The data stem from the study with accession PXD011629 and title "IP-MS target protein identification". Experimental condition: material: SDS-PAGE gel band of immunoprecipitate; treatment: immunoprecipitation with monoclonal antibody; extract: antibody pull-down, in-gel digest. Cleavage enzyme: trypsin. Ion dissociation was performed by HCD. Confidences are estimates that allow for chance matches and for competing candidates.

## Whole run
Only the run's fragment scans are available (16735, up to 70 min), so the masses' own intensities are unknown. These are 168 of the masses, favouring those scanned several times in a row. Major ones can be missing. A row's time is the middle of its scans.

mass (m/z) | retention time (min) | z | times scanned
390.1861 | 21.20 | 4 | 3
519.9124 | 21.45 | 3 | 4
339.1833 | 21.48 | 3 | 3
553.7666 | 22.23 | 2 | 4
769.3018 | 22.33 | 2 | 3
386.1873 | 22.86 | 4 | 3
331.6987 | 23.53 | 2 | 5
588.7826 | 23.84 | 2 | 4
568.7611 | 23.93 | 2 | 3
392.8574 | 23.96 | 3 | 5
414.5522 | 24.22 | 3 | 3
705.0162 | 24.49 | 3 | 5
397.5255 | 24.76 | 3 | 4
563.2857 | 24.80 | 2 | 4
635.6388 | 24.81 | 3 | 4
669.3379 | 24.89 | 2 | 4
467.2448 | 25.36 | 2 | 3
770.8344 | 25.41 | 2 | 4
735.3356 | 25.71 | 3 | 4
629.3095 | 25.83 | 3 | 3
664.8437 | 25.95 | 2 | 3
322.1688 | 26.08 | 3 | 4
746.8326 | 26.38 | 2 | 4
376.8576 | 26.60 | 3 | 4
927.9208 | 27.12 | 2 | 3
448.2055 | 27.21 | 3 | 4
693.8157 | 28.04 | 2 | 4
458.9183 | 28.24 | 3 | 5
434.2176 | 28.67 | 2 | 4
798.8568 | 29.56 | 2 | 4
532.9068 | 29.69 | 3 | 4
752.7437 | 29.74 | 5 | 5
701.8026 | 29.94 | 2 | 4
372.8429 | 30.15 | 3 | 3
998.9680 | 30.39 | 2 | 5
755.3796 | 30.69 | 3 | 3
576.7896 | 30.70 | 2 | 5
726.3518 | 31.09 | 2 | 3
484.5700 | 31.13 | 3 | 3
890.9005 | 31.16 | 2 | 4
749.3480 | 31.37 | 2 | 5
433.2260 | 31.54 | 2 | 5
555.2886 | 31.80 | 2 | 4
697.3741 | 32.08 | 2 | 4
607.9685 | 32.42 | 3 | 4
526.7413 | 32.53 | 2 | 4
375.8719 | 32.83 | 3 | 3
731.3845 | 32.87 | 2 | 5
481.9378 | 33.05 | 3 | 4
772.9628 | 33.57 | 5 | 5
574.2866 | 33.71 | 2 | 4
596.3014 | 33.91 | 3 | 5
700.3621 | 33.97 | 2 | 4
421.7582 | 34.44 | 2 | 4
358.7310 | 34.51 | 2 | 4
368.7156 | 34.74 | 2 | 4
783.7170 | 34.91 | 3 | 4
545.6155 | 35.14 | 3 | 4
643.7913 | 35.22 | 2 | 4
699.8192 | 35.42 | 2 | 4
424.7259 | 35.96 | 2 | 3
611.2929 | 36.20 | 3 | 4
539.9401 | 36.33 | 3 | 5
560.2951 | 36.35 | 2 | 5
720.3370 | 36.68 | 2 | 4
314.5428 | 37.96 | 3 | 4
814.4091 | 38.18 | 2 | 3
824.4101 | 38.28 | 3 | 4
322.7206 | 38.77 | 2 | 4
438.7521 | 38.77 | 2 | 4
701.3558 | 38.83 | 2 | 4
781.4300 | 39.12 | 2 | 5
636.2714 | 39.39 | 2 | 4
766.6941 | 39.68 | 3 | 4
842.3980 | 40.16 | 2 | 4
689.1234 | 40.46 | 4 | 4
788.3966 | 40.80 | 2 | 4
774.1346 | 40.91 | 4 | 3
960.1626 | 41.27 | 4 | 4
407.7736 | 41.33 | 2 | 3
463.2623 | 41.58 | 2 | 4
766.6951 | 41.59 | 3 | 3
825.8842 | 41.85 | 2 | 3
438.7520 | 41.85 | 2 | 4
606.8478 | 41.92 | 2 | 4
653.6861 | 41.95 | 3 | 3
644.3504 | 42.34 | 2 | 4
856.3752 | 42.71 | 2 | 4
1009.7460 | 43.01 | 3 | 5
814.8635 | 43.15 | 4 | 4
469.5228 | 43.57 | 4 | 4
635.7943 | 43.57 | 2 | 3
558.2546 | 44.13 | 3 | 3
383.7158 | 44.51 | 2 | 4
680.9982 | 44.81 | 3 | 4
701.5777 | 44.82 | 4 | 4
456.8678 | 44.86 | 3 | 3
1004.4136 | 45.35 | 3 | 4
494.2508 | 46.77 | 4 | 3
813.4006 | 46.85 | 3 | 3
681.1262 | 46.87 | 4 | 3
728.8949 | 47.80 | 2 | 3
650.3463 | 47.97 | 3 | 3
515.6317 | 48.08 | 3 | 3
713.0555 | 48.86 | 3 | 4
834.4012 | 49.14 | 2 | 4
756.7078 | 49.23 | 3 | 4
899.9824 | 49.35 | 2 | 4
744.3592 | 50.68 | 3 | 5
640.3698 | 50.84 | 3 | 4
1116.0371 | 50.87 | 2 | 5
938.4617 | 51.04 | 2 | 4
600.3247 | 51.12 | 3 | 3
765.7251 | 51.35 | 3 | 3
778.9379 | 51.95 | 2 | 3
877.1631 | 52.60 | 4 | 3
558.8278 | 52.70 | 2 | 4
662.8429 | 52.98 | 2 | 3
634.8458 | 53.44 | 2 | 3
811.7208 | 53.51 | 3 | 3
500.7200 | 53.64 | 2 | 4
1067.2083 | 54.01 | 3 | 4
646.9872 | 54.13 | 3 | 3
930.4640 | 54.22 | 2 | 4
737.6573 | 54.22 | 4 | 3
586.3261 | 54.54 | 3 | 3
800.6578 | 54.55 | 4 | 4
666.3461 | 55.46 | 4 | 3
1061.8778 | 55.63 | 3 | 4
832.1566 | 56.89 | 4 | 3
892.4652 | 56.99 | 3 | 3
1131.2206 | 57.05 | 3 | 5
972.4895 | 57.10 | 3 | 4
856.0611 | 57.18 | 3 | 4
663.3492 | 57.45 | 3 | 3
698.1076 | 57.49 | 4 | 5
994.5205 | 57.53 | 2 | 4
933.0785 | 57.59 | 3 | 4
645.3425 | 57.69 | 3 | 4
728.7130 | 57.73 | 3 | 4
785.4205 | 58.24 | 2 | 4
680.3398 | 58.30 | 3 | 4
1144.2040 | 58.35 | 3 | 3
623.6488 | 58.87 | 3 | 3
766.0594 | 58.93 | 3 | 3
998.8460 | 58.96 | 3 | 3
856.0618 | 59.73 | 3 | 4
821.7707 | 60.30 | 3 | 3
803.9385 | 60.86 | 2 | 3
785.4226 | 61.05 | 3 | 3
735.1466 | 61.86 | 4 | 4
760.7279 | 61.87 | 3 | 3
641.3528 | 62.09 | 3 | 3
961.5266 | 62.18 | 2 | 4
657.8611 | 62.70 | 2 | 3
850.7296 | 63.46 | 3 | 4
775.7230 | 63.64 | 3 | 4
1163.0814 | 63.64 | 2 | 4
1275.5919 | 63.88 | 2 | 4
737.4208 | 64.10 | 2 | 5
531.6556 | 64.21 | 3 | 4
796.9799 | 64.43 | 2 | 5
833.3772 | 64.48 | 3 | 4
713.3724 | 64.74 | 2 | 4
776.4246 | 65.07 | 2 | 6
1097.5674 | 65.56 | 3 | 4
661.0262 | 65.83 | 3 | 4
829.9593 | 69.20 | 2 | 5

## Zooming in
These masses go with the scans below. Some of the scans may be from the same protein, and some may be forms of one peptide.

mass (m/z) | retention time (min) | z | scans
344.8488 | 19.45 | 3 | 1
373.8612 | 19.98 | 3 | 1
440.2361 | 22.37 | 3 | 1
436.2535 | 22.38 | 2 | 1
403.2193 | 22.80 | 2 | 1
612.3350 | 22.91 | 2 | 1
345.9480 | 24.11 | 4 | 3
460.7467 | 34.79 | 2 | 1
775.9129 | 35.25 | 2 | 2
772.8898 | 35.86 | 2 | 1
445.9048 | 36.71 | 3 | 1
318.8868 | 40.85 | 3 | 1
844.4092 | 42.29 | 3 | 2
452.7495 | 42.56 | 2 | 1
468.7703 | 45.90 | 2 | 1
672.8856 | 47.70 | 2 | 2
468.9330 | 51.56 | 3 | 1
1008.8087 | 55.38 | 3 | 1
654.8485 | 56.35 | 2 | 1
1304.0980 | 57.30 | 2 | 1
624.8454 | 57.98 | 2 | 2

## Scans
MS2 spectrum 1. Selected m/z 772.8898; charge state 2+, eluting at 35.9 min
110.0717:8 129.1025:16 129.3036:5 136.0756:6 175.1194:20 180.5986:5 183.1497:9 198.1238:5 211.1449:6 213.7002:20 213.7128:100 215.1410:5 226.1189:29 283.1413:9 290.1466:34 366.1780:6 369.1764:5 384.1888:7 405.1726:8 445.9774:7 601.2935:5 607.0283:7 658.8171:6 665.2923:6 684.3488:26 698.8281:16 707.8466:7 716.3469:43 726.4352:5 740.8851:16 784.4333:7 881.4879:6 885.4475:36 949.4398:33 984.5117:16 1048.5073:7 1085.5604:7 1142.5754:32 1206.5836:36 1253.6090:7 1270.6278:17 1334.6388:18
Peak annotations: y1 +R (175.1194), y2 +D (290.1466), y3 +D (405.1726), y5 +M(+15.99)L (665.2923), y8 +GQV (949.4398), y9 +V (1048.5073), y11 +GT (1206.5836), y12 +Q (1334.6388), y13^2+ +P (716.3469), b2 +IP (211.1449), y5-CH4SO (601.2935), y8-CH4SO (885.4475), y9-CH4SO (984.5117), y10-CH4SO (1085.5604), y11-CH4SO (1142.5754), y12-H2O^2+ (658.8171), y13-CH4SO^2+ (684.3488), a2 (183.1497), internal PQG (283.1413), internal PQGT (384.1888)
What it could be:
1) IPQGTVGQVM(+15.99)LDDR (prob. 0.99)

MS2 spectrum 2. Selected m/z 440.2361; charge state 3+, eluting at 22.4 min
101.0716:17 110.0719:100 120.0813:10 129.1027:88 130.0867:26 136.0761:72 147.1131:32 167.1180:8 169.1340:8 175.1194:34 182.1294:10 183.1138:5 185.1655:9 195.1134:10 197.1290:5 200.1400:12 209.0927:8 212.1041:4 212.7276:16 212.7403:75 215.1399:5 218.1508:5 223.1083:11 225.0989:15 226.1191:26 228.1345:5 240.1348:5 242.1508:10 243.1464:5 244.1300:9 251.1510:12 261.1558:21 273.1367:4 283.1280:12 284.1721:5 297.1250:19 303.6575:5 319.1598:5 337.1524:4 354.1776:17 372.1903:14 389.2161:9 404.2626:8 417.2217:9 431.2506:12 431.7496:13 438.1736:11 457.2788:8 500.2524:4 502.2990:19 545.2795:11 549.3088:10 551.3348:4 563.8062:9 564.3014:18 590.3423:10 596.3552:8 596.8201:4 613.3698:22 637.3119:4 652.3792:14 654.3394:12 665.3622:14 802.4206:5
Peak annotations: y1 +K (147.1131), y2 +N (261.1558), y4 +LQ (502.2990), y5 +Y (665.3622), y6 +H (802.4206), b3^2+ +KM(+15.99)L (195.1134), b5 +QH (654.3394), y1-H2O (129.1027), y1-NH3 (130.0867), y2-H2O (243.1464), y2-NH3 (244.1300), b4-NH3 (500.2524), b5-CH4SO (590.3423), b5-NH3 (637.3119), b5-NH3^2+ (319.1598), imm. Q (101.0716), imm. H (110.0719), imm. Y (136.0761)
What it could be:
1) KM(+15.99)LQHYLQNK (prob. 0.99)

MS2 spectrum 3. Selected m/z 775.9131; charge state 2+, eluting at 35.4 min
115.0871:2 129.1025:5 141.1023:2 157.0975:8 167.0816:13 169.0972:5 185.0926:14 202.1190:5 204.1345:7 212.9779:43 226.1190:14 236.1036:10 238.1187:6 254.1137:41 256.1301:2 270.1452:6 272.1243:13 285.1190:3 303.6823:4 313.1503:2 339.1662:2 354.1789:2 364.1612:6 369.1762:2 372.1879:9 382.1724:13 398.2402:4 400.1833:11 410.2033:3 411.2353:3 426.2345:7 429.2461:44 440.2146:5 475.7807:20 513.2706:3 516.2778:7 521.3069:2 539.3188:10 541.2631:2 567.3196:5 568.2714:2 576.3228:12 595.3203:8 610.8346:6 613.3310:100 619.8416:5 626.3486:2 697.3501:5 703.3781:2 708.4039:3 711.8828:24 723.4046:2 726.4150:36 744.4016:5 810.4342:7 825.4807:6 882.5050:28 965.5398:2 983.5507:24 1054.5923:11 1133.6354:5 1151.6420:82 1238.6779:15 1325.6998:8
Peak annotations: y2 +GK (204.1345), y4 +PQ (429.2461), y5 +S (516.2778), y6 +P (613.3310), y7 +L (726.4150), y8 +V (825.4807), y9 +G (882.5050), y10 +T (983.5507), y11 +A (1054.5923), y12 +P (1151.6420), y12^2+ (576.3228), y13 +S (1238.6779), y13^2+ (619.8416), y14 +S (1325.6998), y15^2+ +P (711.8828), b3 +GAP (226.1190), b4 +S (313.1503), b5 +S (400.1833), b7 +PA (568.2714), y1-H2O (129.1025), y4-H2O (411.2353), y6-H2O (595.3203), y7-H2O (708.4039), y10-H2O (965.5398), y12-H2O (1133.6354), y12-H2O^2+ (567.3196), y13-H2O^2+ (610.8346), b5-H2O (382.1724), a5 (372.1879), internal AP-CO (141.1023), internal GV (157.0975), internal PS-H2O (167.0816), internal AP (169.0972), internal PS (185.0926), internal APS-H2O (238.1187), internal PSS-H2O (254.1137), internal APS (256.1301), internal PAT (270.1452), internal PSS (272.1243), internal PSSP (369.1762), internal PSPQ (410.2033), internal PATGV (426.2345), internal PSSPA (440.2146), internal PATGVL (539.3188), internal PSSPAT (541.2631)
What it could be:
1) GAPSSPATGVLPSPQGK (prob. 0.99)

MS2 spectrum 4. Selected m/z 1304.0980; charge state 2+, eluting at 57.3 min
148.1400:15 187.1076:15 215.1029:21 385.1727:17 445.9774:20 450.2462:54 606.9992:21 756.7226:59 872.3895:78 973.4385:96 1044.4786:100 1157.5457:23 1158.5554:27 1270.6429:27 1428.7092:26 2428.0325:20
Peak annotations: none
What it could be: unassigned

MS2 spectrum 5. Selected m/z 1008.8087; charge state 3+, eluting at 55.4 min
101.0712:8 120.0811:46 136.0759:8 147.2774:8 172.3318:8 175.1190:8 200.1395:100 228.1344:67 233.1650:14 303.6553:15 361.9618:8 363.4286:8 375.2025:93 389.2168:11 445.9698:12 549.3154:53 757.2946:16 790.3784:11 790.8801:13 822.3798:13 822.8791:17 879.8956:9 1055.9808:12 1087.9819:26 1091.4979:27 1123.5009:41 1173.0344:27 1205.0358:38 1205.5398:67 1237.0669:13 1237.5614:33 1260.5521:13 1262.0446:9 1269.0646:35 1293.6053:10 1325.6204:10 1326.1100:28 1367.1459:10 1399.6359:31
Peak annotations: y1 +R (175.1190), y4 +FVQ (549.3154), y13^2+ (822.3798), y14^2+ +D (879.8956), y18^2+ (1087.9819), y19^2+ +A (1123.5009), y20^2+ +Y (1205.0358), y21^2+ +Q (1269.0646), y22^2+ +L (1325.6204), b2 +NI (228.1344), b3 +F (375.2025), y13-CH4SO^2+ (790.3784), y18-CH4SO^2+ (1055.9808), y20-CH4SO^2+ (1173.0344), y21-CH4SO^2+ (1237.0669), y21-NH3^2+ (1260.5521), y22-CH4SO^2+ (1293.6053), a2 (200.1395), internal FLQ (389.2168), imm. Q (101.0712), imm. F (120.0811), imm. Y (136.0759), y13-CH4SO^2+ isotope (790.8801), y13^2+ isotope (822.8791), y20^2+ isotope (1205.5398), y21-CH4SO^2+ isotope (1237.5614)
What it could be:
1) NIFLQYASTEVDGERYM(+15.99)TPEDFVQR (prob. 0.90)

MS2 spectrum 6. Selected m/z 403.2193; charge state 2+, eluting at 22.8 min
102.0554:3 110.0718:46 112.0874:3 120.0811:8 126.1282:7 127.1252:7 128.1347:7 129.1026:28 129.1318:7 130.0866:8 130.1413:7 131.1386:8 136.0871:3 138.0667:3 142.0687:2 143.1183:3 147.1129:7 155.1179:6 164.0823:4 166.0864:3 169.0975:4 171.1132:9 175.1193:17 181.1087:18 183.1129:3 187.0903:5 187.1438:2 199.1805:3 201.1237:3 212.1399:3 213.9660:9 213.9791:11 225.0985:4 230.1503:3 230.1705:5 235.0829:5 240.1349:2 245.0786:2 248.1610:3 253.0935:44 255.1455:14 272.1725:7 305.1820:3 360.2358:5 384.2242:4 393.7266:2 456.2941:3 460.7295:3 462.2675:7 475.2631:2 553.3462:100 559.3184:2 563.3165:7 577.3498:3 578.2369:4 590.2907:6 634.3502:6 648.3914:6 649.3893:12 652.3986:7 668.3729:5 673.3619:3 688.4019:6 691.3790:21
Peak annotations: y1 +R (175.1193), y2 +P (272.1725), y4 +AL (456.2941), y5 +P (553.3462), y6 +D (668.3729), b2 +HD (253.0935), y2-NH3 (255.1455), b2-H2O (235.0829), a2 (225.0985), internal PA (169.0975), imm. H (110.0718), imm. R-NH3 (112.0874)
What it could be:
1) HDPALPR (prob. 0.98)
Looks chimeric with: LGATSVTR (2+), giving b2 (171.1132), y4 (462.2675), y5 (563.3165), y6 (634.3502), y7 (691.3790)

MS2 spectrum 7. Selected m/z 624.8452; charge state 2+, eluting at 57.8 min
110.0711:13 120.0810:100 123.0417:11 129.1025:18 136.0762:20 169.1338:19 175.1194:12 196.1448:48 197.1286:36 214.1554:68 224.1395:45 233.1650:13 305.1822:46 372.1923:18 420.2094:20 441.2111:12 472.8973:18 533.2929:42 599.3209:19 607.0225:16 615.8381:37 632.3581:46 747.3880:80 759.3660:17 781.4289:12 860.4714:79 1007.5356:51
Peak annotations: y3 +GTK (305.1822), y4 +D (420.2094), y5 +L (533.2929), y6 +V (632.3581), y7 +D (747.3880), y8 +L (860.4714), y9 +F (1007.5356), y1-H2O (129.1025), b2-H2O (224.1395), b3-NH3 (372.1923), b5-H2O (599.3209), a2 (214.1554), parent-H2O^2+ (615.8381), imm. F (120.0810)
What it could be:
1) QLFLDVLDGTK (prob. 0.99)

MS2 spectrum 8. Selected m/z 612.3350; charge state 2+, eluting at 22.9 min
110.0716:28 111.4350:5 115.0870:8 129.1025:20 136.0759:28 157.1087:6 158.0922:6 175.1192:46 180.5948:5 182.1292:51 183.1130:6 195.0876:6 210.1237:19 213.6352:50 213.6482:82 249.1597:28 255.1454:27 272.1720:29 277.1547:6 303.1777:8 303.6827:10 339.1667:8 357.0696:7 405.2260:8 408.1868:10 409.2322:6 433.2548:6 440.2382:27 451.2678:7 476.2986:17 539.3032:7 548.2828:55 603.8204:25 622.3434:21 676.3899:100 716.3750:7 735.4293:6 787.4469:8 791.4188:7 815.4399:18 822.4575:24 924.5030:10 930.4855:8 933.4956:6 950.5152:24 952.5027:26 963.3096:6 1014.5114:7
Peak annotations: y1 +R (175.1192), y2 +P (272.1720), y3 +H (409.2322), y6 +PAV (676.3899), y7 +D (791.4188), b2 +YL (277.1547), b3 +R (433.2548), b4 +D (548.2828), b6 +PA (716.3750), b7 +V (815.4399), b8 +H (952.5027), y1-H2O (157.1087), y1-NH3 (158.0922), y2-NH3 (255.1454), y8-NH3 (930.4855), a2 (249.1597), a7 (787.4469), a8 (924.5030), parent-NH3^2+ (603.8204), internal PAVH (405.2260), imm. H (110.0716), imm. Y (136.0759)
What it could be:
1) YLRDPAVHPR (prob. 0.99)

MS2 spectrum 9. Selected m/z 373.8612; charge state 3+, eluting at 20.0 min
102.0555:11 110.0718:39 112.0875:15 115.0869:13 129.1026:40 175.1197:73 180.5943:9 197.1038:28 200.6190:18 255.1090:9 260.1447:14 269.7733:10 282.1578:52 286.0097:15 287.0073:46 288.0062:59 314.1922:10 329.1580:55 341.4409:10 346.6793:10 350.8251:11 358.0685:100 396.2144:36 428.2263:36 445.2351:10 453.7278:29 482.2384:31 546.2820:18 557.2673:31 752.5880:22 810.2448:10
Peak annotations: y1 +R (175.1197), y4^2+ +TMR (282.1578), y5^2+ +E (346.6793), y6^2+ +V (396.2144), y7^2+ +D (453.7278), b3 +GRD (329.1580), b4 +V (428.2263), b5 +E (557.2673), y2-NH3 (314.1922), y3-NH3 (445.2351), y4-NH3 (546.2820), b2-NH3 (197.1038), imm. E (102.0555), imm. R-NH3 (112.0875)
What it could be:
1) GRDVETMRR (prob. 0.99)

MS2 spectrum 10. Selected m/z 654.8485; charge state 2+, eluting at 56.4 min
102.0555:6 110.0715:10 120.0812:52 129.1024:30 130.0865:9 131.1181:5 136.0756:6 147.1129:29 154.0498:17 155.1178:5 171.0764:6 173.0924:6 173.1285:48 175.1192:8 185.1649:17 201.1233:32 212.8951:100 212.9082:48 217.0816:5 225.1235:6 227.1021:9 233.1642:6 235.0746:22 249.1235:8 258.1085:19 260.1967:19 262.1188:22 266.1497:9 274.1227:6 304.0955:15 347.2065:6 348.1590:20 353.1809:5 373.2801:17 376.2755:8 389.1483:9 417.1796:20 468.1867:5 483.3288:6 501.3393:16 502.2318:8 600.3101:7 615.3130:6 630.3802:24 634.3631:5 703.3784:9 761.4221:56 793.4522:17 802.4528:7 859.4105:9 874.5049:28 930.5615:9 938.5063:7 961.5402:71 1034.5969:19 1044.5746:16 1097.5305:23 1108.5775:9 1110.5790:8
Peak annotations: y1 +K (147.1129), y2 +L (260.1967), y3 +L (373.2801), y4 +Q (501.3393), y5 +E (630.3802), y6 +M (761.4221), y7 +L (874.5049), y8 +S (961.5402), y9 +M(+15.99) (1108.5775), b2 +LS (201.1233), b3 +M(+15.99) (348.1590), y1-H2O (129.1024), y1-NH3 (130.0865), y4-H2O (483.3288), y9-CH4SO (1044.5746), b4-H2O (417.1796), b6-CH4SO (615.3130), a2 (173.1285), internal MEQ (389.1483), internal LMEQ (502.2318), imm. E (102.0555)
What it could be:
1) LSM(+15.99)SLMEQLLK (prob. 0.99)

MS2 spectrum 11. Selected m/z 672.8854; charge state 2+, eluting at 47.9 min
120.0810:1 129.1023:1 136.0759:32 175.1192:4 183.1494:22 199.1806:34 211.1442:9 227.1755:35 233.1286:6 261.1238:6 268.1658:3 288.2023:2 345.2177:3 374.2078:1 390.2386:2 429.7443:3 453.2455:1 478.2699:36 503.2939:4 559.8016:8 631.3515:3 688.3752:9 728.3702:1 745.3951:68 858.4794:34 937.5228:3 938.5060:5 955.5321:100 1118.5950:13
Peak annotations: y1 +R (175.1192), y2 +L (288.2023), y4 +TN (503.2939), y5 +Q (631.3515), y6 +G (688.3752), y7 +G (745.3951), y8 +L (858.4794), y8^2+ (429.7443), y9 +P (955.5321), y9^2+ (478.2699), y10 +Y (1118.5950), y10^2+ (559.8016), b2 +LL (227.1755), b3 +Y (390.2386), y7-NH3 (728.3702), y9-H2O (937.5228), y9-NH3 (938.5060), a2 (199.1806), internal PL-CO (183.1494), internal PL (211.1442), internal YP-CO (233.1286), internal YP (261.1238), internal PLG (268.1658), internal LYP (374.2078), internal PLGGQ (453.2455), imm. Y (136.0759)
What it could be:
1) LLYPLGGQTNLR (prob. 0.99)

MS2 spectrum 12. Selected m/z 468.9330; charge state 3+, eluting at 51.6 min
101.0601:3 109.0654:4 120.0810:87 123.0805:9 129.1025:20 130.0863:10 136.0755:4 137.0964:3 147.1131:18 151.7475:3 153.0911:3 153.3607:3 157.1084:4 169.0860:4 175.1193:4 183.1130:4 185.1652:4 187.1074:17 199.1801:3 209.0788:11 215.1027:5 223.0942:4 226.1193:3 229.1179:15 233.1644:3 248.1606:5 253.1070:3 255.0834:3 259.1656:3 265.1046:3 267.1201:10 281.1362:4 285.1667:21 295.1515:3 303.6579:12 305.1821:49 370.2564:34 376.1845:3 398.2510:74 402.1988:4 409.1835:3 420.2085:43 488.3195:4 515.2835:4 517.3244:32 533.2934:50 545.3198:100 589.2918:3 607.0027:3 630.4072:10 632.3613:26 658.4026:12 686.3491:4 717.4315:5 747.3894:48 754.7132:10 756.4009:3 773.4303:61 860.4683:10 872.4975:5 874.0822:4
Compared with scan 7, this peptide measures about 156.10 Da heavier. Recurring here: that scan's y3, y4, y5, y6, y7 and y8.
Peak annotations: y1 +K (147.1131), y2 +T (248.1606), y3 +G (305.1821), y4 +D (420.2085), y5 +L (533.2934), y6 +V (632.3613), y7 +D (747.3894), y8 +L (860.4683), b2 +RQ (285.1667), b3 +L (398.2510), b4 +F (545.3198), b5 +L (658.4026), b6 +D (773.4303), b7 +V (872.4975), y1-H2O (129.1025), y1-NH3 (130.0863), y4-H2O (402.1988), y5-H2O (515.2835), b6-NH3 (756.4009), a3 (370.2564), a4 (517.3244), a5 (630.4072), internal DV-CO (187.1074), internal DV (215.1027), internal LD (229.1179), internal FLD (376.1845), imm. F (120.0810)
What it could be:
1) RQLFLDVLDGTK (prob. 0.99)

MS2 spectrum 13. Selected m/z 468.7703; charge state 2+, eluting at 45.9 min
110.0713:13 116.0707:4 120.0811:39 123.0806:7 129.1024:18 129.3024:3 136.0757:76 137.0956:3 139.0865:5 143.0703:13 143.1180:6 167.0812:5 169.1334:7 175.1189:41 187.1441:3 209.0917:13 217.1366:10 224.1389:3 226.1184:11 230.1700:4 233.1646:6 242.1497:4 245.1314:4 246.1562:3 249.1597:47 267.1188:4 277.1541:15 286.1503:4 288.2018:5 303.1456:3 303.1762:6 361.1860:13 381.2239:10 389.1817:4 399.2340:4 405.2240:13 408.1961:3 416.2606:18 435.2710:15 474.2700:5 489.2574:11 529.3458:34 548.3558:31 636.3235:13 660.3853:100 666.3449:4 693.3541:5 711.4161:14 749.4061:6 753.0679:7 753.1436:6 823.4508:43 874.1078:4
Peak annotations: y1 +R (175.1189), y2 +Q (303.1762), y3 +L (416.2606), y4 +L (529.3458), y5 +M (660.3853), y6 +Y (823.4508), b2 +IY (277.1541), b3 +M (408.1961), y2-NH3 (286.1503), y3-NH3 (399.2340), a2 (249.1597), internal ML-CO (217.1366), internal LQ (242.1497), internal ML (245.1314), imm. Y (136.0757)
What it could be:
1) IYMLLQR (prob. 0.99)

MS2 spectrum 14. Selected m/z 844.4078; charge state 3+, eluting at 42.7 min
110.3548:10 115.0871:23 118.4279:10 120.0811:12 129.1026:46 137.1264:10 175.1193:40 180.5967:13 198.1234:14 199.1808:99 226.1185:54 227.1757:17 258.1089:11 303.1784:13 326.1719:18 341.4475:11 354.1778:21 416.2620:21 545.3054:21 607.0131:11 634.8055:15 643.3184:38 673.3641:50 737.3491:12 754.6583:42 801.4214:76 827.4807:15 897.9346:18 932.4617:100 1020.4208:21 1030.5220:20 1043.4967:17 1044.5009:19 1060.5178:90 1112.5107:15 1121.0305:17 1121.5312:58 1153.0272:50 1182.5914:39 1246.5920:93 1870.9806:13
Peak annotations: none
What it could be: unknown

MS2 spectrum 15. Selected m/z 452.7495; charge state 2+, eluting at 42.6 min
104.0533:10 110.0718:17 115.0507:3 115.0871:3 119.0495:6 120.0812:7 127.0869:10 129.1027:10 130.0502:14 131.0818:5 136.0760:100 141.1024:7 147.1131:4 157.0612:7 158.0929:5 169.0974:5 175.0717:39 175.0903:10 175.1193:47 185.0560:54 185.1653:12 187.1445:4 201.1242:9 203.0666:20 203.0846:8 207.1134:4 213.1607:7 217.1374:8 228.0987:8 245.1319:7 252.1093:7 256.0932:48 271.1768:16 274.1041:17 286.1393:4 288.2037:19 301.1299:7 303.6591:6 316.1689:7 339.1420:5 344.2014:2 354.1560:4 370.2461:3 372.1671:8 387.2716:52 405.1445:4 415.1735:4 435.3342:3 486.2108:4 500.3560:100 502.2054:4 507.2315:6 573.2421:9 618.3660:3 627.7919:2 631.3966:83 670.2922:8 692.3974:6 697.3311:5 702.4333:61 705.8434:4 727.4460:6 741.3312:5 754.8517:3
Peak annotations: y1 +R (175.1193), y2 +L (288.2037), y3 +V (387.2716), y4 +L (500.3560), y5 +M (631.3966), y6 +A (702.4333), b2 +DS (203.0666), b3 +A (274.1041), b4 +M (405.1445), y1-NH3 (158.0929), y2-NH3 (271.1768), y3-NH3 (370.2461), b2-H2O (185.0560), b3-H2O (256.0932), a2 (175.0717), internal AM-CO (175.0903), internal LV-CO (185.1653), internal AM (203.0846), internal LV (213.1607), internal ML-CO (217.1374), internal ML (245.1319), internal AML (316.1689), internal MLV (344.2014), imm. M (104.0533)
What it could be:
1) DSAMLVLR (prob. 0.99)

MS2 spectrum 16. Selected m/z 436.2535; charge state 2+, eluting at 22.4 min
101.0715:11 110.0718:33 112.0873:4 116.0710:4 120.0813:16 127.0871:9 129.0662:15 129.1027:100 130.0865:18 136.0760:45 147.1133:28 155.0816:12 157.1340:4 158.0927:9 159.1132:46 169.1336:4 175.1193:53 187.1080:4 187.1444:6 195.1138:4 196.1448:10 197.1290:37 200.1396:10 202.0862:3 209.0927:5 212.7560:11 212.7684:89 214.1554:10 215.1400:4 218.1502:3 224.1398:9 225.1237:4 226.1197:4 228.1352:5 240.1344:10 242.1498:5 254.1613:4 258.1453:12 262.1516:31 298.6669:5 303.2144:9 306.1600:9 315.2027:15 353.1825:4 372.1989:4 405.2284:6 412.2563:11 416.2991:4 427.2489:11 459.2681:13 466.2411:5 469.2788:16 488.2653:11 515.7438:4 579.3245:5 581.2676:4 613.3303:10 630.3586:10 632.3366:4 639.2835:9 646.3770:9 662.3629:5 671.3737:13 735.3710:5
Peak annotations: none
What it could be: not identified

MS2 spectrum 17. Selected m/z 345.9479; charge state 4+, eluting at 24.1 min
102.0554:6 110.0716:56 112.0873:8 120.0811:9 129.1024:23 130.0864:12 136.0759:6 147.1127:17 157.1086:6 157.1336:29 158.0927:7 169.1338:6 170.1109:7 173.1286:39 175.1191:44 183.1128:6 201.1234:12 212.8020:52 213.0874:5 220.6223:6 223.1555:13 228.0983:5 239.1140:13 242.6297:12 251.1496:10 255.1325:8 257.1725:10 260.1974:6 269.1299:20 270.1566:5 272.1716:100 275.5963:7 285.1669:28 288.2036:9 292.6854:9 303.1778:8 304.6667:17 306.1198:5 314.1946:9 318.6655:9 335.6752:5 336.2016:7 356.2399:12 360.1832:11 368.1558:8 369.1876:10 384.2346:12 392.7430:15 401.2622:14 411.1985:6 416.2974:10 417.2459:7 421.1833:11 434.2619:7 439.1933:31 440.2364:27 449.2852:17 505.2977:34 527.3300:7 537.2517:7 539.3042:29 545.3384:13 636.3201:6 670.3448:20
Peak annotations: y1 +K (147.1127), y3 +LR (416.2974), y4 +E (545.3384), b4 (537.2517), b4^2+ (269.1299), b5 +V (636.3201), b5^2+ (318.6655), b6^2+ +T (369.1876), y1-H2O (129.1024), y1-NH3 (130.0864), y4-H2O (527.3300), y5-NH3^2+ (314.1946), b6-H2O^2+ (360.1832), imm. E (102.0554), imm. H (110.0716), imm. R-NH3 (112.0873)
What it could be:
1) HRNEVTVELRK (prob. 0.99)

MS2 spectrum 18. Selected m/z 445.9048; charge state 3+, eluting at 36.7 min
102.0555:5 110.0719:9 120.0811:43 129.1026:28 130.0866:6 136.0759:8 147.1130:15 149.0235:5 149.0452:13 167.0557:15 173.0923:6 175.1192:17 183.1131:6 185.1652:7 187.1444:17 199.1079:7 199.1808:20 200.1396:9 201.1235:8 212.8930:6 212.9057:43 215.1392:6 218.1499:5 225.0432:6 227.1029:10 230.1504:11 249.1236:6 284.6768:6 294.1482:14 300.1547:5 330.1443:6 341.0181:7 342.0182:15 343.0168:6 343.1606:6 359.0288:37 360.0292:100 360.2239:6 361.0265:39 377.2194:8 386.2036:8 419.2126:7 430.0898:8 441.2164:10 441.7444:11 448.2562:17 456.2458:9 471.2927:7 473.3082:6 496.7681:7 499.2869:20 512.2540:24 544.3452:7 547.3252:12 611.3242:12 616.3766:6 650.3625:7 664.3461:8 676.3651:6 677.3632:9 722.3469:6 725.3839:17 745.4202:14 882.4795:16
Peak annotations: y1 +K (147.1130), y2 +M(+15.99) (294.1482), y3 +F (441.2164), y4 +A (512.2540), y5 +V (611.3242), y7^2+ +PE (419.2126), b2 +AK (200.1396), b4 +GE (386.2036), b5 +I (499.2869), b7 +PE (725.3839), y1-H2O (129.1026), y1-NH3 (130.0866), y2-CH4SO (230.1504), y3-CH4SO (377.2194), y4-CH4SO (448.2562), y5-CH4SO (547.3252), y6-CH4SO (676.3651), b2-NH3 (183.1131), b3-H2O^2+ (120.0811), a5 (471.2927), internal GEI (300.1547), imm. E (102.0555)
What it could be:
1) AKGEIPEVAFM(+15.99)K (prob. 0.99)

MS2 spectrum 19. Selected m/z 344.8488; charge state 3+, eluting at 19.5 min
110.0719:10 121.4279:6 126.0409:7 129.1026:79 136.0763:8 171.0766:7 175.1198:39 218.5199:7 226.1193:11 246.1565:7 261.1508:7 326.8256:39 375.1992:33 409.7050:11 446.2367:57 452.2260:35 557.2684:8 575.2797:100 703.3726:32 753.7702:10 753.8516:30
Peak annotations: y1 +R (175.1198), y3 +AE (375.1992), y4 +A (446.2367), y5 +E (575.2797), y6 +K (703.3726), y7^2+ +D (409.7050), y5-H2O (557.2684)
What it could be:
1) ITDKEAAER (prob. 0.99)

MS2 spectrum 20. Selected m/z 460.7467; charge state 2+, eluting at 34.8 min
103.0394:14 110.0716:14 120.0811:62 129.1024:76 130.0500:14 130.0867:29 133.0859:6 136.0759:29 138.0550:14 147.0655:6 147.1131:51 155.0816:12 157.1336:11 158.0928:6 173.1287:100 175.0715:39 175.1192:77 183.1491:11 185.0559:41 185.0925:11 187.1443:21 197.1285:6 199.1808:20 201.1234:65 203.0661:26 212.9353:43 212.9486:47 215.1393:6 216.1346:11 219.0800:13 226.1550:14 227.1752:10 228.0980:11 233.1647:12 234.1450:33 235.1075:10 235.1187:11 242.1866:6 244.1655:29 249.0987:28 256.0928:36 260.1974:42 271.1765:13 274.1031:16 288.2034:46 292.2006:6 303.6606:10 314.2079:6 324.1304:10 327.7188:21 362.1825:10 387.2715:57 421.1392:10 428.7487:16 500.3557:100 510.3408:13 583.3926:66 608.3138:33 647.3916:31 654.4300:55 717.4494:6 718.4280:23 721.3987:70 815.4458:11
Against scan 15, this peptide measures about 15.99 Da heavier. The peaks in common include that scan's b2, b3, y1, y2, y3 and y4. Moved by the same mass: scan 15's b4 to 421.1392, y5 to 647.3916, y6 to 718.4280.
Peak annotations: y1 +R (175.1192), y2 +L (288.2034), y3 +V (387.2715), y4 +L (500.3557), y5 +M(+15.99) (647.3916), y6 +A (718.4280), b2 +DS (203.0661), b3 +A (274.1031), b4 +M(+15.99) (421.1392), y1-NH3 (158.0928), y2-NH3 (271.1765), y5-CH4SO (583.3926), y6-CH4SO (654.4300), b2-H2O (185.0559), b3-H2O (256.0928), a2 (175.0715), parent-CH4SO^2+ (428.7487)
What it could be:
1) DSAM(+15.99)LVLR (prob. 0.99)

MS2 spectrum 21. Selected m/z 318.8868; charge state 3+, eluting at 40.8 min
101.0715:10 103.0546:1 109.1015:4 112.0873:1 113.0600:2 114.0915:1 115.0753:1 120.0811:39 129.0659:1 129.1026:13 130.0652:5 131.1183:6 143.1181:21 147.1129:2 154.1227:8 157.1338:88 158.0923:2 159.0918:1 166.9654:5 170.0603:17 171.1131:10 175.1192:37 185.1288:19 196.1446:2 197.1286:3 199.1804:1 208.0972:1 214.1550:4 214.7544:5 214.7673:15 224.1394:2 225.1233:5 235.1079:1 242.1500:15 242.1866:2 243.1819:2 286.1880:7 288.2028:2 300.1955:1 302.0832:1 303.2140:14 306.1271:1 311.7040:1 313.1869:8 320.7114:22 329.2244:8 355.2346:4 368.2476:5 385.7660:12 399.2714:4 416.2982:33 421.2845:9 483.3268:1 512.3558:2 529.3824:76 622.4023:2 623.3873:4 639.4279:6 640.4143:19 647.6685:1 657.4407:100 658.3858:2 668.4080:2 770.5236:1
Peak annotations: y1 +R (175.1192), y2 +K (303.2140), y3 +L (416.2982), y4 +L (529.3824), y5 +Q (657.4407), y5^2+ (329.2244), y6 +I (770.5236), y6^2+ (385.7660), y7^2+ +A (421.2845), b2 +LA (185.1288), y1-NH3 (158.0923), y2-NH3 (286.1880), y3-NH3 (399.2714), y4-NH3 (512.3558), y5-NH3 (640.4143), y5-NH3^2+ (320.7114), a2 (157.1338), internal IQ-CO (214.1550), internal IQ (242.1500), internal LK (242.1866), internal AIQ (313.1869), internal IQL (355.2346), internal QLLK (483.3268), imm. Q (101.0715), imm. R-NH3 (112.0873)
What it could be:
1) LAIQLLKR (prob. 0.95)

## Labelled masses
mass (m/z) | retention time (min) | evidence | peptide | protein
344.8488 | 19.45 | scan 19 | ITDKEAAER | RPRD1B
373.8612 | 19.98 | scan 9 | GRDVETMRR | KPNA3
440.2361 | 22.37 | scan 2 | KM(+15.99)LQHYLQNK | NUP188
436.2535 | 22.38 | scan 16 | unknown | -
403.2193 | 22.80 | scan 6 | HDPALPR | NUP188
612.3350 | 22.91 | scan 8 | YLRDPAVHPR | NUP188
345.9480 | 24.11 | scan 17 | HRNEVTVELRK | KPNA3
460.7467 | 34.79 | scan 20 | DSAM(+15.99)LVLR | NUP188
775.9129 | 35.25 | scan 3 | GAPSSPATGVLPSPQGK | NUP188
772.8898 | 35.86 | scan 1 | IPQGTVGQVM(+15.99)LDDR | NUP188
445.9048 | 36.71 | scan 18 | AKGEIPEVAFM(+15.99)K | NXF1
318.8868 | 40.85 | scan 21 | LAIQLLKR | NUP188 (or a close relative)
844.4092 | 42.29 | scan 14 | unknown | -
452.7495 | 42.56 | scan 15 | DSAMLVLR | NUP188
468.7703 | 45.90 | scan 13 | IYMLLQR | NUP188
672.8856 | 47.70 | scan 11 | LLYPLGGQTNLR | NUP188
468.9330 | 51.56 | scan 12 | RQLFLDVLDGTK | NUP188
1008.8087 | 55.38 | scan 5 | NIFLQYASTEVDGERYM(+15.99)TPEDFVQR | SLC25A12
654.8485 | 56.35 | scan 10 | LSM(+15.99)SLMEQLLK | NUP188
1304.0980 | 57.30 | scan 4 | unknown | -
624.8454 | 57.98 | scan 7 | QLFLDVLDGTK | NUP188

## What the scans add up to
- Scans 1, 2, 3, 6, 7, 8, 10, 11, 12, 13, 15, 20 and 21: 12 peptides of Nucleoporin NUP188 (NUP188, Q5SRE5, Homo sapiens). These scans cover residues 501-526, 593-599, 863-877, 997-1004, 1130-1141, 1399-1409, 1496-1505, 1669-1678 and 1705-1721 of its 1749 residues. 1 of the peptides could also come from a close relative.
- Scans 9 and 17: 2 peptides of Importin subunit alpha-4 (KPNA3, O00505, Homo sapiens). These scans cover residues 19-38 of its 521 residues.